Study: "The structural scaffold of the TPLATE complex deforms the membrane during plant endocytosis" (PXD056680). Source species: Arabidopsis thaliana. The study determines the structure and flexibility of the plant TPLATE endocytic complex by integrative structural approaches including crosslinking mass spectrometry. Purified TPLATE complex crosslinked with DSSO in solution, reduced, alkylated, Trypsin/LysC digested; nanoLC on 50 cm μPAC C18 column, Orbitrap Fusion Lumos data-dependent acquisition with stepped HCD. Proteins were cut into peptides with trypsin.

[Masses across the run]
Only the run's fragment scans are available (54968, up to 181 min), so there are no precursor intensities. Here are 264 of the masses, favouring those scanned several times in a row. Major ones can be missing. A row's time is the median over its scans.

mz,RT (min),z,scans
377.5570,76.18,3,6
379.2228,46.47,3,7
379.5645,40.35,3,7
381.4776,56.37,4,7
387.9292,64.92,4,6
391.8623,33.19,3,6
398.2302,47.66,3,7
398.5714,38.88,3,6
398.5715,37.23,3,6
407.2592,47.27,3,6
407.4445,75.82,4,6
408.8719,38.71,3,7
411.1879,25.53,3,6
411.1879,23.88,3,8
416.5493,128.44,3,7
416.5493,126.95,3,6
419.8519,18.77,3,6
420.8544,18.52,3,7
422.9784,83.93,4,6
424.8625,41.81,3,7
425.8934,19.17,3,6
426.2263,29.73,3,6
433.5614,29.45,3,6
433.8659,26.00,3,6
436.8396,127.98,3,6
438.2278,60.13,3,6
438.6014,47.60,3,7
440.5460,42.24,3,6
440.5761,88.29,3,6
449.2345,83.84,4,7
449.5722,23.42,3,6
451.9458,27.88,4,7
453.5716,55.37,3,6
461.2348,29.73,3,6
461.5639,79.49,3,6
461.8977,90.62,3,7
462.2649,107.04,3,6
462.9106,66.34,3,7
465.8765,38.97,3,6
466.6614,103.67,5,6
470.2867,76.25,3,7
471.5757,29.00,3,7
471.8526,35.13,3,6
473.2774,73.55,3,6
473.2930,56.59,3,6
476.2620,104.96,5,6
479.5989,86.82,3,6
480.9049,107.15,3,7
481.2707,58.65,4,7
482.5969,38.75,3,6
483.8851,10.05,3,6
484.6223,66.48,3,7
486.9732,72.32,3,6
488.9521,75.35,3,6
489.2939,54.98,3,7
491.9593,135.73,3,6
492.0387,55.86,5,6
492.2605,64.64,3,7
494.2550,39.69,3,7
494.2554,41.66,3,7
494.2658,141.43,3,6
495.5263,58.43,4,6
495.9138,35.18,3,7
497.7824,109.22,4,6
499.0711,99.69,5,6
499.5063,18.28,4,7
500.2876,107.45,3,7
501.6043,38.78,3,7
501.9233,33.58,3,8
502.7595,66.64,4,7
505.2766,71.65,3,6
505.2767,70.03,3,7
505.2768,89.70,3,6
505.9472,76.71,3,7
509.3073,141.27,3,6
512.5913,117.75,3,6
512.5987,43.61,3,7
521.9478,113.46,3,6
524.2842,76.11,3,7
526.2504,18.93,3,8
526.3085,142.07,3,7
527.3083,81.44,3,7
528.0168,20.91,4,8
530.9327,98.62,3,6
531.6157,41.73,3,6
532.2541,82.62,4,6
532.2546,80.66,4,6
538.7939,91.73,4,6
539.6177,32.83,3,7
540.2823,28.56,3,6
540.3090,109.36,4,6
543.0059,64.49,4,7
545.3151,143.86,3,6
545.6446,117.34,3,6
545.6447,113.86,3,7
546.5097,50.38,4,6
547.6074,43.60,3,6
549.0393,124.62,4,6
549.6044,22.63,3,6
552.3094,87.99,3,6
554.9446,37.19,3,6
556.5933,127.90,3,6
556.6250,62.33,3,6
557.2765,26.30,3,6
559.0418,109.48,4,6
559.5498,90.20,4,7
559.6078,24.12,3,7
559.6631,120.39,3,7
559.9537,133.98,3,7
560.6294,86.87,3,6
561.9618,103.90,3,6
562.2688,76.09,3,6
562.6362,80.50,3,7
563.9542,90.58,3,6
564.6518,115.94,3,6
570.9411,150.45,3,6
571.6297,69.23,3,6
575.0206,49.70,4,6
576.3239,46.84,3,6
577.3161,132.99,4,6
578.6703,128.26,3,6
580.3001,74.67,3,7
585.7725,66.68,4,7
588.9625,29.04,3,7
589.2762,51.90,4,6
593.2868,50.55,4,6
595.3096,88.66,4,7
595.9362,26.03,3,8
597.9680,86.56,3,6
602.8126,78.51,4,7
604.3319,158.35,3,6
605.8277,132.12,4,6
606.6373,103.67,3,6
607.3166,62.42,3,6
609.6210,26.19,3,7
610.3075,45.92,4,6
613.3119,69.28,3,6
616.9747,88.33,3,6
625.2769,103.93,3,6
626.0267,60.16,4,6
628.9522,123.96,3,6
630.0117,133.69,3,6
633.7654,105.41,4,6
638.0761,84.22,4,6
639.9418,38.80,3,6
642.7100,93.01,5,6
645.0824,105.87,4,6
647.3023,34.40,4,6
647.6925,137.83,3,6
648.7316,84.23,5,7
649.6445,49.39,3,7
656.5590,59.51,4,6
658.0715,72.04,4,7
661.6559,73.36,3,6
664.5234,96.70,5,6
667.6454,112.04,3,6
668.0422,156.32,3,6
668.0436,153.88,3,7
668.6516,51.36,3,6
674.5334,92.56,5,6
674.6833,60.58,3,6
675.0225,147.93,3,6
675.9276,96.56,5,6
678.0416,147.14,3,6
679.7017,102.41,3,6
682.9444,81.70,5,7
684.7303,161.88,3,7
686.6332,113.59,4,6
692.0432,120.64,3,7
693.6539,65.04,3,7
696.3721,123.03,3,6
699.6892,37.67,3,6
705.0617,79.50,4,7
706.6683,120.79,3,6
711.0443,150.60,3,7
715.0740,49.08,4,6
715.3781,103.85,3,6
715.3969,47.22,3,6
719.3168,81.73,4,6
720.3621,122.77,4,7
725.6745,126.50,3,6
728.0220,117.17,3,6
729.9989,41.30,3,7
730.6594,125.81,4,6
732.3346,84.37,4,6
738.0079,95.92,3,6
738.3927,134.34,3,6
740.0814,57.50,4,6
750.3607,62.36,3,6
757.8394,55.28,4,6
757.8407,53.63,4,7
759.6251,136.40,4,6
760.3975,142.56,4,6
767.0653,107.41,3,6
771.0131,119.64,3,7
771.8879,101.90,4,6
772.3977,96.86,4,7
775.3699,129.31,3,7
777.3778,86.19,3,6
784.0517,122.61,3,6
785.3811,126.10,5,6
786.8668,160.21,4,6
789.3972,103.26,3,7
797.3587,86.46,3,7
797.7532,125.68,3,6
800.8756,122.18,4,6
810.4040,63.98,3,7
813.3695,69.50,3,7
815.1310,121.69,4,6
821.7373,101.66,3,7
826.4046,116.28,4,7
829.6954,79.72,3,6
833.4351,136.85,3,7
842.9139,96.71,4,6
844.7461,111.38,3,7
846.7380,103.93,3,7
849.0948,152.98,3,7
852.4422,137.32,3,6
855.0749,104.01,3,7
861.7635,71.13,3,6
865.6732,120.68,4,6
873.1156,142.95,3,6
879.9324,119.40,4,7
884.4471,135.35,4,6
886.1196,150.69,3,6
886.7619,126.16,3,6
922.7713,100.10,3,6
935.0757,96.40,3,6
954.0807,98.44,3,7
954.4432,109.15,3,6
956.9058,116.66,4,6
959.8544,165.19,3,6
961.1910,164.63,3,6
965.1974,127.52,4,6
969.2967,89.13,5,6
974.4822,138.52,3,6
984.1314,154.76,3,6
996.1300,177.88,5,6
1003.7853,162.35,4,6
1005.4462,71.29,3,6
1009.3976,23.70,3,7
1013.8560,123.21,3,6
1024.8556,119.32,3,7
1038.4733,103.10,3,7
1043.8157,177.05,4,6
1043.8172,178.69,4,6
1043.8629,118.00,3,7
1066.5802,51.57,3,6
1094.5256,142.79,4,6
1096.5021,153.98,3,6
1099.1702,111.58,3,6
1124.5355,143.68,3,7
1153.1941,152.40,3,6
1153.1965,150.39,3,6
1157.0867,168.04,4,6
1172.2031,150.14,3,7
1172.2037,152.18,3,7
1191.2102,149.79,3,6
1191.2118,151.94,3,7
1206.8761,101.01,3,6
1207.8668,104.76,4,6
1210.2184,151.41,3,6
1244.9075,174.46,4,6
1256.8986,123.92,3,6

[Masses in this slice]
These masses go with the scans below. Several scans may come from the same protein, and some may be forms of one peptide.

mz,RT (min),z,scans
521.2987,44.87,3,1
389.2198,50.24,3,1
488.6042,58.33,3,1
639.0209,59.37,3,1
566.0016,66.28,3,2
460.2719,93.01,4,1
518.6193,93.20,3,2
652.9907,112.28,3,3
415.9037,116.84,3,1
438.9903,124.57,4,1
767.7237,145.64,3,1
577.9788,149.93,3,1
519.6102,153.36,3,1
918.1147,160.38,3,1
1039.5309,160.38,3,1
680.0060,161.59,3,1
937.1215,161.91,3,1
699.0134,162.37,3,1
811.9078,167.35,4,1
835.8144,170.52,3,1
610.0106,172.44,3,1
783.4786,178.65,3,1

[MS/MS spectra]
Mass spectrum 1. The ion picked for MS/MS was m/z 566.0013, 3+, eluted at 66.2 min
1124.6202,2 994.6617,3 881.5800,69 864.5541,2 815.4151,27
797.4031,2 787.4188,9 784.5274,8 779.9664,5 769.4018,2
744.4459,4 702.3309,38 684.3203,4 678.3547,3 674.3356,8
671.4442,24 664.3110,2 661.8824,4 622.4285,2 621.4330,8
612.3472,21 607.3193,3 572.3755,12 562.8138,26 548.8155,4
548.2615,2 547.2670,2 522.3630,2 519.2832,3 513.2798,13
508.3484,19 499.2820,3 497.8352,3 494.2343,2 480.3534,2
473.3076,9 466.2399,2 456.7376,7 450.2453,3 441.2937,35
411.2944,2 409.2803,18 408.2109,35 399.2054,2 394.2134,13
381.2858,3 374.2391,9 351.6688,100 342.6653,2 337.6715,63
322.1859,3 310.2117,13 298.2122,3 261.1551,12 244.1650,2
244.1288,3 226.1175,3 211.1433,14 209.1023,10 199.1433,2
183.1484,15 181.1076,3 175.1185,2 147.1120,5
Assigned peaks: 351.6688 (b6^2+), 881.5800 (y8), 702.3309 (b6), 408.2109 (b7^2+), 441.2937 (y8^2+), 815.4151 (b7), 562.8138 (b10^2+), 671.4442 (y6), 612.3472 (b11^2+), 508.3484 (internal PIVVV), 409.2803 (internal PIVV), 183.1484 (internal LP-CO), 211.1433 (internal LP), 513.2798 (b9^2+), 310.2117 (internal PIV), 261.1551 (y2), 572.3755 (y5), 209.1023 (b2), 374.2391 (y3), 787.4188 (a7), 473.3076 (y4), 621.4330 (internal PIVVVI), 784.5274 (y7), 674.3356 (a6), 456.7376 (b8^2+), 147.1120 (y1), 779.9664 (y14^2+), 684.3203 (b6-H2O), 661.8824 (b12^2+), 744.4459 (y13^2+), 244.1288 (y2-NH3), 298.2122 (internal VVV), 181.1076 (a2), 322.1859 (b3), 497.8352 (y9^2+), 994.6617 (y9), 450.2453 (b4), 411.2944 (internal IVVV), 864.5541 (y8-NH3), 797.4031 (b7-H2O), 494.2343 (internal IQDH), 199.1433 (internal VV), 342.6653 (b6-H2O^2+), 399.2054 (b7-H2O^2+), 547.2670 (b5-H2O), 1124.6202 (b10)
Proposed sequence: HAIQDHLPIVVVINK
P(correct): 0.99

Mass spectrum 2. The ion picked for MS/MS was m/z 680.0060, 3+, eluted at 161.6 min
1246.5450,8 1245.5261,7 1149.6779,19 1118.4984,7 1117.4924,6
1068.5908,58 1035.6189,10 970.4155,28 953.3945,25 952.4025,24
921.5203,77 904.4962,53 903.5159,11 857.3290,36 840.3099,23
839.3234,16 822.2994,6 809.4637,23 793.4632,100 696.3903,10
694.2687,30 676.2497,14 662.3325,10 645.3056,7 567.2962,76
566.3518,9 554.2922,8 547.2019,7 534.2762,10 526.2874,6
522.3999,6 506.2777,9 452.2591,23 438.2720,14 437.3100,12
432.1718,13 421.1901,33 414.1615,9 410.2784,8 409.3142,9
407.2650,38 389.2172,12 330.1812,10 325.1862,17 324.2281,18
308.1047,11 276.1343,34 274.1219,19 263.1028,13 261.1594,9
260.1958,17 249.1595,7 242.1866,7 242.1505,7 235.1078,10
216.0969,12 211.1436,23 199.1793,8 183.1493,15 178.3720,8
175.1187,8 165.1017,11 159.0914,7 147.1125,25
Assigned peaks: 793.4632 (y6), 921.5203 (y7), 567.2962 (y4), 1068.5908 (y8), 904.4962 (y7-NH3), 407.2650 (y3), 857.3290 (b7), 276.1343 (internal FQ), 421.1901 (internal LC[+57.0215]F), 694.2687 (b6), 970.4155 (b8), 953.3945 (b8-NH3), 147.1125 (y1), 952.4025 (b8-H2O), 840.3099 (b7-NH3), 274.1219 (internal LC[+57.0215]), 260.1958 (y2), 839.3234 (b7-H2O), 676.2497 (b6-H2O), 263.1028 (b2), 432.1718 (internal DTNT), 216.0969 (internal TN), 389.2172 (internal LFQ), 308.1047 (internal C[+57.0215]F), 235.1078 (a2), 534.2762 (internal LLC[+57.0215]F), 261.1594 (internal LF), 1118.4984 (b9 iso1), 242.1505 (internal QL), 242.1866 (y2-H2O), 526.2874 (y8-NH3^2+), 1117.4924 (b9)
Proposed sequence: FDTNTDYLFQLLC[+57.0215]FLK
P(correct): 0.99

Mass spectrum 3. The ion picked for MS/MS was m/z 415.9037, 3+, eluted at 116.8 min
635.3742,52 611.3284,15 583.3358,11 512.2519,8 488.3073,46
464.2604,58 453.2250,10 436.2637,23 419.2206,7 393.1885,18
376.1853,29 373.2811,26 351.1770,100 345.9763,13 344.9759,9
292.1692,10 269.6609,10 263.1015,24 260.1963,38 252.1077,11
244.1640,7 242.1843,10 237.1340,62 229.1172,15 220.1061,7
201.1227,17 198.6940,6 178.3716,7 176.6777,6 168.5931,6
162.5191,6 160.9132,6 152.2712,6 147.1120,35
Assigned peaks: 351.1770 (b3), 237.1340 (b2), 464.2604 (b4), 635.3742 (y5), 488.3073 (y4), 260.1963 (y2), 147.1120 (y1), 376.1853 (internal FDL), 373.2811 (y3), 263.1015 (internal FD), 436.2637 (a4), 201.1227 (internal DL-CO), 611.3284 (b5), 229.1172 (internal DL), 583.3358 (a5), 252.1077 (internal HN), 242.1843 (y2-H2O)
Proposed sequence: VHNLFFDLLK
P(correct): 0.99

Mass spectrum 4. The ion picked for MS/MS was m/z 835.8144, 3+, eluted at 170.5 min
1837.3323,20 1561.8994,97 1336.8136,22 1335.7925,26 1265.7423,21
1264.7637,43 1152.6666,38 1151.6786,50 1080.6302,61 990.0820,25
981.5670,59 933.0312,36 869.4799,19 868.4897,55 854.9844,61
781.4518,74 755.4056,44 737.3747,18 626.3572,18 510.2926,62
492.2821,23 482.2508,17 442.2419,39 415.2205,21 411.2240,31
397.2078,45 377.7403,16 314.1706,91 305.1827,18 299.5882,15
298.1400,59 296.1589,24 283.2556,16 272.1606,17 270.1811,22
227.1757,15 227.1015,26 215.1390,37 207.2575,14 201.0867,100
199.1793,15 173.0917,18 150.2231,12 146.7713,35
Assigned peaks: 201.0867 (b2), 1561.8994 (y15), 314.1706 (b3), 781.4518 (y15^2+), 510.2926 (b5-H2O), 854.9844 (y16^2+), 1080.6302 (y10), 981.5670 (y9), 298.1400 (internal PEA), 868.4897 (y8), 1151.6786 (y11), 755.4056 (y7), 1264.7637 (y12), 442.2419 (y4), 215.1390 (internal LT), 933.0312 (y18^2+), 411.2240 (internal PEAL), 1335.7925 (y13), 227.1015 (internal PE), 296.1589 (b3-H2O), 270.1811 (internal LGV), 626.3572 (y6), 173.0917 (a2), 305.1827 (y3), 272.1606 (internal TLG), 227.1757 (internal LL), 199.1793 (internal LL-CO)
Proposed sequence: EALLTLGVFPEALAVLIEALHSAK
P(correct): 0.90
Also possible: EALTLLGVFPEALAVLIEALHSAK [0.05]
The order of two neighbouring residues is in doubt.

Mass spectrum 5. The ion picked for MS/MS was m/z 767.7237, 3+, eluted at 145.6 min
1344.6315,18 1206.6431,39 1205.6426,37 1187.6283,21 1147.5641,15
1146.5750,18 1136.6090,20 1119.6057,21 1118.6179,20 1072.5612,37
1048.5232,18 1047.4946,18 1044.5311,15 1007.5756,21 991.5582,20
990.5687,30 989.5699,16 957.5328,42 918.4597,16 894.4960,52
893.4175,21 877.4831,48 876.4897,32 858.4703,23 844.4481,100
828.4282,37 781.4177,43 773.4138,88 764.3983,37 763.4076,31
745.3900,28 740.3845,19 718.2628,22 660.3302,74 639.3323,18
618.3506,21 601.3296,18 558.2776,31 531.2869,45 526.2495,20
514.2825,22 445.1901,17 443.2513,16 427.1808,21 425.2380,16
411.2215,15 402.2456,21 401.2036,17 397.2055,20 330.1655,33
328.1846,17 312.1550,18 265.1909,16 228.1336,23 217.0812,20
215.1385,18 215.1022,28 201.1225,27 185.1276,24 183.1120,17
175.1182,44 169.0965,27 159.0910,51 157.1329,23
Assigned peaks: -
Proposed sequence: unassigned

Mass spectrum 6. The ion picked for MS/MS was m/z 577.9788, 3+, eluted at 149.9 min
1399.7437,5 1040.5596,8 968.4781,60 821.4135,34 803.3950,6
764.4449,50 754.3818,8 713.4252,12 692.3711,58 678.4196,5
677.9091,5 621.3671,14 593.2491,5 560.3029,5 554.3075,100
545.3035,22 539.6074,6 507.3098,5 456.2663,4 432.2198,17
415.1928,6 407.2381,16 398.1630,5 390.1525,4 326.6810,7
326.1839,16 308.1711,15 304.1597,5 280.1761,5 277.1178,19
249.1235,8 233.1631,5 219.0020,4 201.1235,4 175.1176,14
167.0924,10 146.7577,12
Assigned peaks: 554.3075 (b4), 968.4781 (y7), 692.3711 (y5), 764.4449 (b6), 821.4135 (y6), 545.3035 (y4), 277.1178 (internal FE), 432.2198 (y3), 326.1839 (b5^2+), 407.2381 (b3), 308.1711 (b2), 175.1176 (y1), 167.0924 (a1), 249.1235 (internal FE-CO), 1040.5596 (b8), 415.1928 (y3-NH3), 304.1597 (y2), 280.1761 (a2)
Proposed sequence: H[+57.0215]LVFPIFEFLQER
P(correct): 0.40
Also possible: [+57.0215]-HLVFPIFEFLQER [0.35]
The doubt is over which residue is modified.

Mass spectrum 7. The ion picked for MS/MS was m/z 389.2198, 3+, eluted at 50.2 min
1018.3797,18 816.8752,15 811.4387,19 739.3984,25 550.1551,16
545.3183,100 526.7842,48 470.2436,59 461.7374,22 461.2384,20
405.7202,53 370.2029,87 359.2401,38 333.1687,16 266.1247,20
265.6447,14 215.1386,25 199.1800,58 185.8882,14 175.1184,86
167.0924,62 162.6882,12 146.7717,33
Assigned peaks: 545.3183 (y4), 370.2029 (y5^2+), 175.1184 (y1), 470.2436 (y7^2+), 199.1800 (a2), 405.7202 (y6^2+), 526.7842 (y8^2+), 359.2401 (y3), 739.3984 (y5), 461.7374 (y7-H2O^2+ iso1), 461.2384 (y7-H2O^2+), 266.1247 (internal AH[+57.0215])
Proposed sequence: LLEAH[+57.0215]WAIR
P(correct): 0.90

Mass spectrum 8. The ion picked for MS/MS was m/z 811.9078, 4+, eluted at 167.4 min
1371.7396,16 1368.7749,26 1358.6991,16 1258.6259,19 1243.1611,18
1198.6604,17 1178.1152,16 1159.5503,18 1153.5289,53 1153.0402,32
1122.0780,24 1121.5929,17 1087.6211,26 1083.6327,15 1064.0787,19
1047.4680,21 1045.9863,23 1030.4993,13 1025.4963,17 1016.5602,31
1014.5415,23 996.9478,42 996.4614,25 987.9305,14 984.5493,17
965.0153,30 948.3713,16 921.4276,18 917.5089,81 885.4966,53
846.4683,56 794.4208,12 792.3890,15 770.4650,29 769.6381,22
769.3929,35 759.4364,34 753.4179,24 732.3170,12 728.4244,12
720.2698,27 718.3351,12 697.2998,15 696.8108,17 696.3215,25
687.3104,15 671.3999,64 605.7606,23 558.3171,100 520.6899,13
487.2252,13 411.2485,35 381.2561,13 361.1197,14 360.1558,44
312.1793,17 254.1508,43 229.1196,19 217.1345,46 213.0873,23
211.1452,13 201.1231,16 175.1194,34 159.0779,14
Assigned peaks: 558.3171 (y4), 671.3999 (y5), 885.4966 (y7), 360.1558 (internal PFD), 411.2485 (y3), 175.1194 (y1), 965.0153 (y16^2+), 770.4650 (y6), 720.2698 (internal PFDC[+57.0215]AE), 1368.7749 (y12), 753.4179 (y13^2+), 1014.5415 (y17^2+), 1064.0787 (y18^2+), 1121.5929 (y19^2+), 1198.6604 (y10), 1025.4963 (y26^3+), 312.1793 (y2), 1178.1152 (y20^2+), 1083.6327 (y9), 361.1197 (internal C[+57.0215]AE)
Proposed sequence: GLPFDC[+57.0215]AELDVVEFFHGLDVVDVLFVHR
P(correct): 0.99

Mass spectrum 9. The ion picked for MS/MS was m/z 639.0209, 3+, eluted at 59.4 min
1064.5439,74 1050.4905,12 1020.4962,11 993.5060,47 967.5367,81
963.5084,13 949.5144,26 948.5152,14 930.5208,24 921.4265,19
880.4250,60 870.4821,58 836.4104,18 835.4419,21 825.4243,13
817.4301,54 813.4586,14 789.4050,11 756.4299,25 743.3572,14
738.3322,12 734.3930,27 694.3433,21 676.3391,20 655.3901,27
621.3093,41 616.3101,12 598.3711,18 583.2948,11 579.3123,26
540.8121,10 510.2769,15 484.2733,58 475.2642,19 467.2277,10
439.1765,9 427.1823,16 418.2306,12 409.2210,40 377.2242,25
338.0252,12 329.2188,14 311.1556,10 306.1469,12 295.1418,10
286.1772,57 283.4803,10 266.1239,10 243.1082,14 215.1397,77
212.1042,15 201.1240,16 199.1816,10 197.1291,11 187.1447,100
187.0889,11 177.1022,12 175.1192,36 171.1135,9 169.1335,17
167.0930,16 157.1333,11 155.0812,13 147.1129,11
Assigned peaks: 187.1447 (internal IT-CO), 967.5367 (y10), 215.1397 (internal IT), 484.2733 (y10^2+), 870.4821 (y9), 817.4301 (b7-H2O), 621.3093 (b5), 409.2210 (b7-H2O^2+), 175.1192 (y1), 734.3930 (b6), 655.3901 (y6), 949.5144 (y10-H2O), 756.4299 (y7), 930.5208 (b8-H2O), 835.4419 (b7), 475.2642 (y10-H2O^2+), 598.3711 (y5), 169.1335 (internal PV-CO), 212.1042 (internal PGG), 243.1082 (internal NQ), 948.5152 (b8), 813.4586 (y8), 155.0812 (internal PG), 418.2306 (b7^2+), 197.1291 (internal PV), 157.1333 (a2), 311.1556 (b5^2+), 540.8121 (y11^2+), 467.2277 (internal PGGTGP)
Proposed sequence: ALH[+57.0215]NQITLPGGTGPVQVR
P(correct): 0.60
Also possible: [+57.0215]-ALHNQITLPGGTGPVQVR [0.05]
The doubt is over which residue is modified.

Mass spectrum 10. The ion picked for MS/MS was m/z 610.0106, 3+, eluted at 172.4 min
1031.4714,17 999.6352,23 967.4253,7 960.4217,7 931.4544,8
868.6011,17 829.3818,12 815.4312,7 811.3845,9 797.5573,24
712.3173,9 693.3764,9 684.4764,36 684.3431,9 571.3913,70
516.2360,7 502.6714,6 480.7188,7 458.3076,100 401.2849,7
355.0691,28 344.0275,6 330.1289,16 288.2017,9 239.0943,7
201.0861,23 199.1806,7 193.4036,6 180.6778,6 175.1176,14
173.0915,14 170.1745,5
Assigned peaks: 458.3076 (y4), 571.3913 (y5), 684.4764 (y6), 797.5573 (y7), 201.0861 (b2), 999.6352 (y9), 868.6011 (y8), 1031.4714 (b10), 330.1289 (b3), 175.1176 (y1), 173.0915 (a2), 829.3818 (b8), 811.3845 (b8-H2O), 712.3173 (b7-H2O), 288.2017 (y2), 960.4217 (b9), 401.2849 (y3)
Proposed sequence: AEEIADTVMALILGLLR
P(correct): 0.99

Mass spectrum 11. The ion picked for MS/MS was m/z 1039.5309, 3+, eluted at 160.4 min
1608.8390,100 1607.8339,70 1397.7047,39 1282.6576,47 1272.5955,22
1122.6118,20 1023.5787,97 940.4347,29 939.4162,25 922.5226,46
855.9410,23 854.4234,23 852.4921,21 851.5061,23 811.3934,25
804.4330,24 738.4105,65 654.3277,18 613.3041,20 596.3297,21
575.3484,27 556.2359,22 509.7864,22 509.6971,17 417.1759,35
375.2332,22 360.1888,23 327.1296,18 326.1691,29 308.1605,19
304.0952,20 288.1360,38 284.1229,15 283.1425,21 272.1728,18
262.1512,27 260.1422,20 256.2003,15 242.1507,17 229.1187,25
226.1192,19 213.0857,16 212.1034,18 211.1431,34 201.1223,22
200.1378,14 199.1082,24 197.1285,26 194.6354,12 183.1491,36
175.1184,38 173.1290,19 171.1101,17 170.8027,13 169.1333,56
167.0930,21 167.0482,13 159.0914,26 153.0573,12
Assigned peaks: 1608.8390 (y14 iso1), 1023.5787 (y9), 1607.8339 (y14), 738.4105 (y6), 169.1333 (internal PV-CO), 1282.6576 (y11), 922.5226 (y8), 1397.7047 (y12), 175.1184 (y1), 288.1360 (b2), 183.1491 (internal PI-CO), 417.1759 (b3), 211.1431 (internal PI), 326.1691 (internal EPV), 575.3484 (y5), 262.1512 (y2), 197.1285 (internal PV), 939.4162 (b7), 229.1187 (internal VE), 199.1082 (internal TP), 804.4330 (y14^2+), 360.1888 (internal PVY), 851.5061 (y7), 201.1223 (internal VT), 375.2332 (y3), 260.1422 (a2), 613.3041 (b5), 173.1290 (internal VT-CO), 308.1605 (internal EPV-H2O), 327.1296 (internal YY), 242.1507 (internal IQ), 171.1101 (internal TP-CO)
Proposed sequence: [+43.0058]-LMEPVYYVEIQTPIDC[+57.0215]VTAIYTVLSR
P(correct): 0.75

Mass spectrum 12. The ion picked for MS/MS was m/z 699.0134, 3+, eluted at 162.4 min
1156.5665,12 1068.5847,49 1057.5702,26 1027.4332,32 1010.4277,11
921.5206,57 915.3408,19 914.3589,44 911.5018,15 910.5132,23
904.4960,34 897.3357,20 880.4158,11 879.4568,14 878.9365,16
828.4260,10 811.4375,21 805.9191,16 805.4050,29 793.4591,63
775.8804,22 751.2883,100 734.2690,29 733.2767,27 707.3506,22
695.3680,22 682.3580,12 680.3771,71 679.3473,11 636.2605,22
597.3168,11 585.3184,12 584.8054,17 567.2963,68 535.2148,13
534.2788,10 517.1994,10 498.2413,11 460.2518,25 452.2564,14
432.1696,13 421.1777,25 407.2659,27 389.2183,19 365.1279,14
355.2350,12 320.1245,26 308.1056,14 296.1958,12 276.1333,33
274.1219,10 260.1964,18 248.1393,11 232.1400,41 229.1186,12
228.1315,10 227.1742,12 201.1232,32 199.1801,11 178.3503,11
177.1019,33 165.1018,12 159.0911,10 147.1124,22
Compared with scan 2, the neutral mass is about 57.02 Da heavier. Recurring here: that scan's y1, y2, y3, y4, y6, y7 and y8. Shifted by that mass: scan 2's b2 to 320.1245, b6 to 751.2883, b7 to 914.3589, b8 to 1027.4332.
Assigned peaks: 751.2883 (b6), 680.3771 (y5), 567.2963 (y4), 793.4591 (y6), 921.5206 (y7), 1068.5847 (y8), 914.3589 (b7), 904.4960 (y7-NH3), 276.1333 (internal FQ), 177.1019 (a1), 1027.4332 (b8), 734.2690 (b6-NH3), 733.2767 (b6-H2O), 407.2659 (y3), 320.1245 (b2), 421.1777 (b3), 636.2605 (b5), 147.1124 (y1), 897.3357 (b7-NH3), 389.2183 (internal LFQ), 260.1964 (y2), 879.4568 (y14-H2O^2+), 308.1056 (internal C[+57.0215]F), 535.2148 (b4), 432.1696 (internal DTNT), 355.2350 (internal QLL), 227.1742 (internal LL), 248.1393 (internal FQ-CO), 199.1801 (internal LL-CO), 517.1994 (b4-H2O), 274.1219 (internal LC[+57.0215])
Proposed sequence: [+57.0215]-FDTNTDYLFQLLC[+57.0215]FLK
P(correct): 0.70
Also possible: FD[+57.0215]TNTDYLFQLLC[+57.0215]FLK [0.05]
The doubt is over which residue is modified.

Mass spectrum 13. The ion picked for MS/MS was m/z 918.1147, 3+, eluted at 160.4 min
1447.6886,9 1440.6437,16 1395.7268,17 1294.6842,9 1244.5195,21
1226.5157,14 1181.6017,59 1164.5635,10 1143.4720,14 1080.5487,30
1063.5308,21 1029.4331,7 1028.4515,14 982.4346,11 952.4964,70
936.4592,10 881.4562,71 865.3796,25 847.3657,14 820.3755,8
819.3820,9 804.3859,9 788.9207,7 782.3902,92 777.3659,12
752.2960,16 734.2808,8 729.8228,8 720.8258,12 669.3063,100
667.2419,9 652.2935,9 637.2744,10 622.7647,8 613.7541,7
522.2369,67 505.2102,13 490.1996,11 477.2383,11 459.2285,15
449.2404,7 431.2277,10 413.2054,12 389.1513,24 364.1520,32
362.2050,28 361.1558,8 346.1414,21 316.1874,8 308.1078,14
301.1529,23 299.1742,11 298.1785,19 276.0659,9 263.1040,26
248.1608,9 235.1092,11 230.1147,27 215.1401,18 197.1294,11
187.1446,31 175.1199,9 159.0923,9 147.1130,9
Assigned peaks: 669.3063 (y5), 782.3902 (y6), 881.4562 (y7), 952.4964 (y8), 522.2369 (y4), 1181.6017 (y10), 364.1520 (b3), 187.1446 (internal TL-CO), 1080.5487 (y9), 362.2050 (y3), 230.1147 (internal TQ), 263.1040 (b2), 865.3796 (b7), 389.1513 (internal LC[+57.0215]D), 301.1529 (internal TQA), 1244.5195 (b10), 1063.5308 (y9-NH3), 346.1414 (b3-H2O), 298.1785 (internal TLT-H2O), 215.1401 (internal TL), 1395.7268 (y12), 752.2960 (b6), 1440.6437 (b12-H2O), 459.2285 (b4-H2O), 847.3657 (b7-H2O), 1226.5157 (b10-H2O), 1028.4515 (b8), 1143.4720 (b9), 308.1078 (internal FC[+57.0215]), 505.2102 (y4-NH3), 197.1294 (internal TL-H2O), 490.1996 (internal DTLC[+57.0215]), 235.1092 (a2), 299.1742 (internal QAV), 477.2383 (b4), 637.2744 (b5), 276.0659 (internal C[+57.0215]D), 248.1608 (y2), 1294.6842 (y11), 147.1130 (y1), 316.1874 (internal TLT), 734.2808 (b6-H2O), 449.2404 (a4)
Proposed sequence: FDTLC[+57.0215]DLYDTLTITQAVIFC[+57.0215]NTK
P(correct): 0.99

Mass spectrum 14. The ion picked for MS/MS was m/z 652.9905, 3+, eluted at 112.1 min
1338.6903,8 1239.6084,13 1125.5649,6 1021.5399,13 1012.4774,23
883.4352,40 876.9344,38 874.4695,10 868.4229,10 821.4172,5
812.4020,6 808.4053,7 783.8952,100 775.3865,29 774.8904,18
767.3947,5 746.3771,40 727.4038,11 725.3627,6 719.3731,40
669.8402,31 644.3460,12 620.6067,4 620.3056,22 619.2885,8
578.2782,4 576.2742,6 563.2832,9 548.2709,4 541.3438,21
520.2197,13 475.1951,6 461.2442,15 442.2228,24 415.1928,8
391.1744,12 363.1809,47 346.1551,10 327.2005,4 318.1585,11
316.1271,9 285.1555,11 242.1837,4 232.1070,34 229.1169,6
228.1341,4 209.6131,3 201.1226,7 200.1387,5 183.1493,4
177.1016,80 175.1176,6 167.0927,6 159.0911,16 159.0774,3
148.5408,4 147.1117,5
Assigned peaks: 783.8952 (y14^2+), 669.8402 (y12^2+), 775.3865 (y14-NH3^2+), 442.2228 (internal DLVN), 620.3056 (y11^2+), 774.8904 (y14-H2O^2+), 1239.6084 (y11), 285.1555 (internal VNA), 563.2832 (y10^2+), 1338.6903 (y12), 175.1176 (y1), 1125.5649 (y10), 327.2005 (internal LVN)
Proposed sequence: DFQDLVNAHREIAGSER
P(correct): 0.90

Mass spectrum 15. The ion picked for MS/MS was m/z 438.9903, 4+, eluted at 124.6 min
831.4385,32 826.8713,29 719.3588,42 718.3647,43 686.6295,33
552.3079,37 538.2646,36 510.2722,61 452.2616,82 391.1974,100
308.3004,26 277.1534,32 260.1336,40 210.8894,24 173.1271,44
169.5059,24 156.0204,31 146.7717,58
Assigned peaks: 391.1974 (b3), 452.2616 (y4), 510.2722 (a4), 718.3647 (y6), 538.2646 (b4), 831.4385 (y7), 277.1534 (b2)
Proposed sequence: YLNFLASLLEHPHAK
P(correct): 0.90

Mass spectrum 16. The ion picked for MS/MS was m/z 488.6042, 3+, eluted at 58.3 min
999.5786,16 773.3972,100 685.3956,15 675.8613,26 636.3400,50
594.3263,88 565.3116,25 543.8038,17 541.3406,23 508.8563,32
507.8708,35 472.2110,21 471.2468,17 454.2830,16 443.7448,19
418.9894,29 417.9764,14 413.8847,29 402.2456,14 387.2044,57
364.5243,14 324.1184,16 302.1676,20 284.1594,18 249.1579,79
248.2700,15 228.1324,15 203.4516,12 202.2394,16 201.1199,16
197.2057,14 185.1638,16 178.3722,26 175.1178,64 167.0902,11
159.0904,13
Assigned peaks: 773.3972 (y7), 594.3263 (y11^2+), 249.1579 (a2), 175.1178 (y1), 387.2044 (y7^2+), 636.3400 (y6), 675.8613 (y12^2+), 565.3116 (y5), 302.1676 (internal TSL), 443.7448 (y8^2+), 284.1594 (internal TSL-H2O), 543.8038 (y10^2+), 999.5786 (y9), 228.1324 (internal AVG), 402.2456 (y4)
Proposed sequence: IYTSLIHAYAVGR
P(correct): 0.99

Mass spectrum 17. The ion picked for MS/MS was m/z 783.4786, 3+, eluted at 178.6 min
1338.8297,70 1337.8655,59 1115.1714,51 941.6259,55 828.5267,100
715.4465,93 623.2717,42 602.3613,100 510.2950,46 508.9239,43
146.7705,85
Assigned peaks: 828.5267 (y7), 602.3613 (y5), 715.4465 (y6), 1337.8655 (y12), 941.6259 (y8)
Proposed sequence: EQSLVDLLIPSLVLLISVLQR
P(correct): 0.90

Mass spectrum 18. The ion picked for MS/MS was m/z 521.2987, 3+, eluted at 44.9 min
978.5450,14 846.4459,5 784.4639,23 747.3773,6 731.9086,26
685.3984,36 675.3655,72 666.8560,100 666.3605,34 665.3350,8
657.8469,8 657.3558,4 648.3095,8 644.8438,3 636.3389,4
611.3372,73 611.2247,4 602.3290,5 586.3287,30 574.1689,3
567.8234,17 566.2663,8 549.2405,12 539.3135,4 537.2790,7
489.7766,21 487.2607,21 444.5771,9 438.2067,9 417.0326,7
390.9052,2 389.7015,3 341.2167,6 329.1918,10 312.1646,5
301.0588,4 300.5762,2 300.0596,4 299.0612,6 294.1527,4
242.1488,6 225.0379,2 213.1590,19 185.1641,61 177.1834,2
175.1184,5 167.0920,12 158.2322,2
Assigned peaks: 666.8560 (y13-NH3^2+), 611.3372 (y12^2+), 675.3655 (y13^2+), 185.1641 (a2), 685.3984 (y7), 666.3605 (y13-H2O^2+), 586.3287 (y6), 731.9086 (y14^2+), 784.4639 (y8), 489.7766 (y9^2+), 487.2607 (y5), 213.1590 (b2), 567.8234 (y11^2+), 978.5450 (y9), 329.1918 (y3), 438.2067 (internal SGVH[+57.0215]), 341.2167 (b3), 242.1488 (internal LQ), 312.1646 (y3-NH3), 602.3290 (y12-H2O^2+), 175.1184 (y1), 539.3135 (y10^2+), 657.3558 (b13-NH3^2+), 294.1527 (internal VH[+57.0215])
Proposed sequence: VLQSGVH[+57.0215]VVVGTPGR
P(correct): 0.90

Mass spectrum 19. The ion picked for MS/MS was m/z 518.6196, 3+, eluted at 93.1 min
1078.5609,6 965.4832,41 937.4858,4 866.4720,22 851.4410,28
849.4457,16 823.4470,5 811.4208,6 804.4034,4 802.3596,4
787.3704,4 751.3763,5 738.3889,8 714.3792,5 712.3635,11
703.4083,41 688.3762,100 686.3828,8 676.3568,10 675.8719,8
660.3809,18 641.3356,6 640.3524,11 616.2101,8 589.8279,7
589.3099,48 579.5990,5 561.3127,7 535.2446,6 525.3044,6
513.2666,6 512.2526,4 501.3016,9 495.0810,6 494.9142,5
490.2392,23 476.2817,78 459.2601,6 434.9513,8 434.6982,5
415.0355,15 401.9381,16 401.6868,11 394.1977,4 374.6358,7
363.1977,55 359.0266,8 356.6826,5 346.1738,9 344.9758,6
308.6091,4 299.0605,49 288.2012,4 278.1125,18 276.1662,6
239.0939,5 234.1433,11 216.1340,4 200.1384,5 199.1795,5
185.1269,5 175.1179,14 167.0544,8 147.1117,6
Assigned peaks: 688.3762 (b5), 476.2817 (y4), 363.1977 (y3), 589.3099 (b4), 965.4832 (b7), 703.4083 (y6), 851.4410 (b6), 490.2392 (b3), 866.4720 (y7), 278.1125 (internal YN), 660.3809 (a5), 849.4457 (y7-NH3), 175.1179 (y1), 346.1738 (y3-NH3), 686.3828 (y6-NH3), 561.3127 (a4), 459.2601 (y4-NH3), 1078.5609 (b8), 276.1662 (y2), 823.4470 (a6), 937.4858 (a7)
Proposed sequence: [+57.0215]-RFEVVYNLLSTR
P(correct): 0.35
Also possible: RFE[+57.0215]VVYNLLSTR [0.35]
The doubt is over which residue is modified.

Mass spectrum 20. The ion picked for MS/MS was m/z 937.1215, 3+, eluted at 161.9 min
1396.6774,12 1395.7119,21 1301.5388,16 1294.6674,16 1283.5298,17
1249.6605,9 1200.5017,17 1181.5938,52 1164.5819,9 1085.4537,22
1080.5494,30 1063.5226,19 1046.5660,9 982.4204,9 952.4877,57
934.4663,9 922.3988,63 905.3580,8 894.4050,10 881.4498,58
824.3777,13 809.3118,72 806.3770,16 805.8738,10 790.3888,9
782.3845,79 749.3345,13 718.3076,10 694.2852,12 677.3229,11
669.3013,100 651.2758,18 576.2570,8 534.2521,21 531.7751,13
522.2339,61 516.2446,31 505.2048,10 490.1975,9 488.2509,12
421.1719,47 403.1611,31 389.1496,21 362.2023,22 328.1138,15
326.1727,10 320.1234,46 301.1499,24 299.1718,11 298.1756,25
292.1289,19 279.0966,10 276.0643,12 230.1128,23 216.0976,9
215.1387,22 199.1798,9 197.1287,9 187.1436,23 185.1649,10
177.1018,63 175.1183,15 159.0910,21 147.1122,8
Relative to scan 13, this peptide measures about 57.02 Da heavier. The peaks in common include that scan's y5, y6, y7, y8, y9, y10, y11 and y12. Shifted by that mass: scan 13's b2 to 320.1234, b3 to 421.1719, b4 to 534.2521, b5 to 694.2852, b6 to 809.3118.
Assigned peaks: 669.3013 (y5), 782.3845 (y6), 809.3118 (b6), 922.3988 (b7), 177.1018 (a1), 522.2339 (y4), 881.4498 (y7), 952.4877 (y8), 1181.5938 (y10), 421.1719 (b3), 320.1234 (b2), 403.1611 (b3-H2O), 516.2446 (b4-H2O), 1080.5494 (y9), 301.1499 (internal TQA), 230.1128 (internal TQ), 187.1436 (internal TL-CO), 362.2023 (y3), 215.1387 (internal TL), 1085.4537 (b8), 1395.7119 (y12), 389.1496 (internal LC[+57.0215]D), 534.2521 (b4), 292.1289 (a2), 1063.5226 (y9-NH3), 1200.5017 (b9), 1283.5298 (b10-H2O), 1301.5388 (b10), 1294.6674 (y11), 531.7751 (y9-H2O^2+), 694.2852 (b5), 276.0643 (internal C[+57.0215]D), 299.1718 (internal QAV), 279.0966 (internal YD), 505.2048 (y4-NH3), 894.4050 (a7), 1164.5819 (y10-NH3), 934.4663 (y8-H2O), 197.1287 (internal TL-H2O), 490.1975 (internal DTLC[+57.0215]), 216.0976 (internal NT), 147.1122 (y1)
Proposed sequence: [+57.0215]-FDTLC[+57.0215]DLYDTLTITQAVIFC[+57.0215]NTK
P(correct): 0.65
Also possible: FD[+57.0215]TLC[+57.0215]DLYDTLTITQAVIFC[+57.0215]NTK [0.05]
The doubt is over which residue is modified.

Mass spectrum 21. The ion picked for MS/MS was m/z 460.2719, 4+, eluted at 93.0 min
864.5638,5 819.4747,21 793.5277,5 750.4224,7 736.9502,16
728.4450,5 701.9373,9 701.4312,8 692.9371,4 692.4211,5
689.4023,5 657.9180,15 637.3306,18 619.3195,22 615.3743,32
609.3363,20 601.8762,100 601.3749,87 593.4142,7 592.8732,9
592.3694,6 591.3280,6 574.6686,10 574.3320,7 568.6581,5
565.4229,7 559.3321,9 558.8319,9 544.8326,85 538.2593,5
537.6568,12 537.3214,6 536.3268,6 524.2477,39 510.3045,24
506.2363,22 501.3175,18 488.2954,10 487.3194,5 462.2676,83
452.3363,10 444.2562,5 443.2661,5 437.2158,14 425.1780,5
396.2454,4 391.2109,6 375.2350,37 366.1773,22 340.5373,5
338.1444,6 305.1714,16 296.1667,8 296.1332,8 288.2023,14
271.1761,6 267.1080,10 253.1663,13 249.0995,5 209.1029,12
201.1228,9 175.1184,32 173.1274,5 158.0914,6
Assigned peaks: 601.8762 (y10^2+ iso1), 601.3749 (y10^2+), 544.8326 (y9^2+), 462.2676 (y4), 524.2477 (b5), 375.2350 (y3), 175.1184 (y1), 615.3743 (b11^2+), 510.3045 (b9^2+), 506.2363 (b5-H2O), 366.1773 (b3), 619.3195 (b6-H2O), 819.4747 (y7), 609.3363 (y5), 637.3306 (b6), 305.1714 (y5^2+), 736.9502 (y13^2+), 657.9180 (y11^2+), 437.2158 (b4), 288.2023 (y2), 209.1029 (internal HA), 488.2954 (y8^2+), 267.1080 (internal EH), 701.9373 (y12^2+ iso1), 559.3321 (b10^2+ iso1), 592.8732 (y10-H2O^2+ iso1), 558.8319 (b10^2+), 201.1228 (a2), 296.1667 (y5-H2O^2+), 701.4312 (y12^2+), 296.1332 (internal HAS), 750.4224 (b7), 338.1444 (internal EHA), 158.0914 (y1-NH3), 592.3694 (y10-H2O^2+), 536.3268 (y9-NH3^2+), 271.1761 (y2-NH3), 537.3214 (y14^3+), 591.3280 (y5-H2O), 340.5373 (b9^3+), 425.1780 (internal EHAS), 444.2562 (y4-H2O), 728.4450 (y13-NH3^2+), 249.0995 (internal EH-H2O), 692.4211 (y12-H2O^2+)
Proposed sequence: VEHASILLRPIFSSIR
P(correct): 0.99

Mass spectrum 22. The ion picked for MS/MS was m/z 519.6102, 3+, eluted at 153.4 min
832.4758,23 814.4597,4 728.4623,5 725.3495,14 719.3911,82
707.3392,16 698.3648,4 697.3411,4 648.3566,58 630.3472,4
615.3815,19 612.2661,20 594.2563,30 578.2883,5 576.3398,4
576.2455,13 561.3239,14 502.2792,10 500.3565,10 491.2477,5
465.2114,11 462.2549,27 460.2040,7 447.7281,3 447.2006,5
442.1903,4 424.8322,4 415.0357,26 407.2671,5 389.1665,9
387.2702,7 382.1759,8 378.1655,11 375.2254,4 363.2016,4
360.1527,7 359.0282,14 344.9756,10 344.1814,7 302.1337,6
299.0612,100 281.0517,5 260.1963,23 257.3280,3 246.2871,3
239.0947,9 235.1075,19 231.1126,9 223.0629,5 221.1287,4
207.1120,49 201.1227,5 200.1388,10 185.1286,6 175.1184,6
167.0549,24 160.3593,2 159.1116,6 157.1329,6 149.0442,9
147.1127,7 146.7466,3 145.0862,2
Assigned peaks: 719.3911 (y7), 648.3566 (y6), 207.1120 (a2), 594.2563 (b5-H2O), 462.2549 (y4), 832.4758 (y8), 260.1963 (y2), 612.2661 (b5), 235.1075 (b2), 707.3392 (b6-H2O), 561.3239 (y5), 725.3495 (b6), 378.1655 (internal FTE), 465.2114 (b4-H2O), 389.1665 (internal SVSD), 382.1759 (b3), 360.1527 (internal FTE-H2O), 147.1127 (y1), 344.1814 (internal TEI), 185.1286 (internal IA), 302.1337 (internal VSD), 157.1329 (internal IA-CO), 491.2477 (internal FTEI), 814.4597 (y8-H2O), 630.3472 (y6-H2O), 375.2254 (y3)
Proposed sequence: SFFTEIIASVSDIK
P(correct): 0.99

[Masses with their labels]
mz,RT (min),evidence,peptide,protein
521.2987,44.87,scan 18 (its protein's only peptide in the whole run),VLQSGVH[+57.0215]VVVGTPGR,TIF4A-3 (rests on one peptide)
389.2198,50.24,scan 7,LLEAH[+57.0215]WAIR,BRM
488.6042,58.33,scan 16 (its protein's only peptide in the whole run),IYTSLIHAYAVGR,PPR4 (rests on one peptide)
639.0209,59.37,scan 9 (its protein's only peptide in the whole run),ALH[+57.0215]NQITLPGGTGPVQVR (uncertain),"FCA, if the peptide is right (rests on one peptide)"
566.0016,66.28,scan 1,HAIQDHLPIVVVINK,CLO (or a close relative)
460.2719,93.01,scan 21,VEHASILLRPIFSSIR,VIR
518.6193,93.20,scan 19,[+57.0215]-RFEVVYNLLSTR (only a guess),"NAD9, if the peptide is right"
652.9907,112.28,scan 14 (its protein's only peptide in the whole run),DFQDLVNAHREIAGSER,ABC-type xenobiotic transporter (A0A654FJ48) (rests on one peptide)
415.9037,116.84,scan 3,VHNLFFDLLK,BRM
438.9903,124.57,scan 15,YLNFLASLLEHPHAK,VIR
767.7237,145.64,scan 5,unknown,-
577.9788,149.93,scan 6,H[+57.0215]LVFPIFEFLQER (only a guess),"TIF3E1, if the peptide is right"
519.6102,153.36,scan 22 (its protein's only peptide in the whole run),SFFTEIIASVSDIK,PP2AB1 (rests on one peptide)
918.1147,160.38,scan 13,FDTLC[+57.0215]DLYDTLTITQAVIFC[+57.0215]NTK,EIF4A3
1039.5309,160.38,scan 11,[+43.0058]-LMEPVYYVEIQTPIDC[+57.0215]VTAIYTVLSR (uncertain),"CLO (or a close relative), if the peptide is right"
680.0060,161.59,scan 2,FDTNTDYLFQLLC[+57.0215]FLK,NAD9
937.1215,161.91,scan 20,[+57.0215]-FDTLC[+57.0215]DLYDTLTITQAVIFC[+57.0215]NTK (uncertain),"EIF4A3, if the peptide is right"
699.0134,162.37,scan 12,[+57.0215]-FDTNTDYLFQLLC[+57.0215]FLK (uncertain),"NAD9, if the peptide is right"
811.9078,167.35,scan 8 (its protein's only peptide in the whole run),GLPFDC[+57.0215]AELDVVEFFHGLDVVDVLFVHR,RNA-binding (RRM/RBD/RNP motifs) family protein (F4IWB2) (rests on one peptide)
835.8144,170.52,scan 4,EALLTLGVFPEALAVLIEALHSAK,VIR
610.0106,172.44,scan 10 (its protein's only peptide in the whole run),AEEIADTVMALILGLLR,AN (rests on one peptide)
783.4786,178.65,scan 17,EQSLVDLLIPSLVLLISVLQR,VIR

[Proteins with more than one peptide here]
- Scans 3 and 7: 2 peptides of ATP-dependent helicase BRM (BRM, Q6EVK6). These scans cover residues 804-812 and 1994-2003 of its 2193 residues.
- Scans 4, 15, 17 and 21: 4 peptides of Protein virilizer homolog (VIR, F4J8G7). These scans cover residues 672-695, 921-941, 1131-1146 and 1166-1180 of its 2138 residues.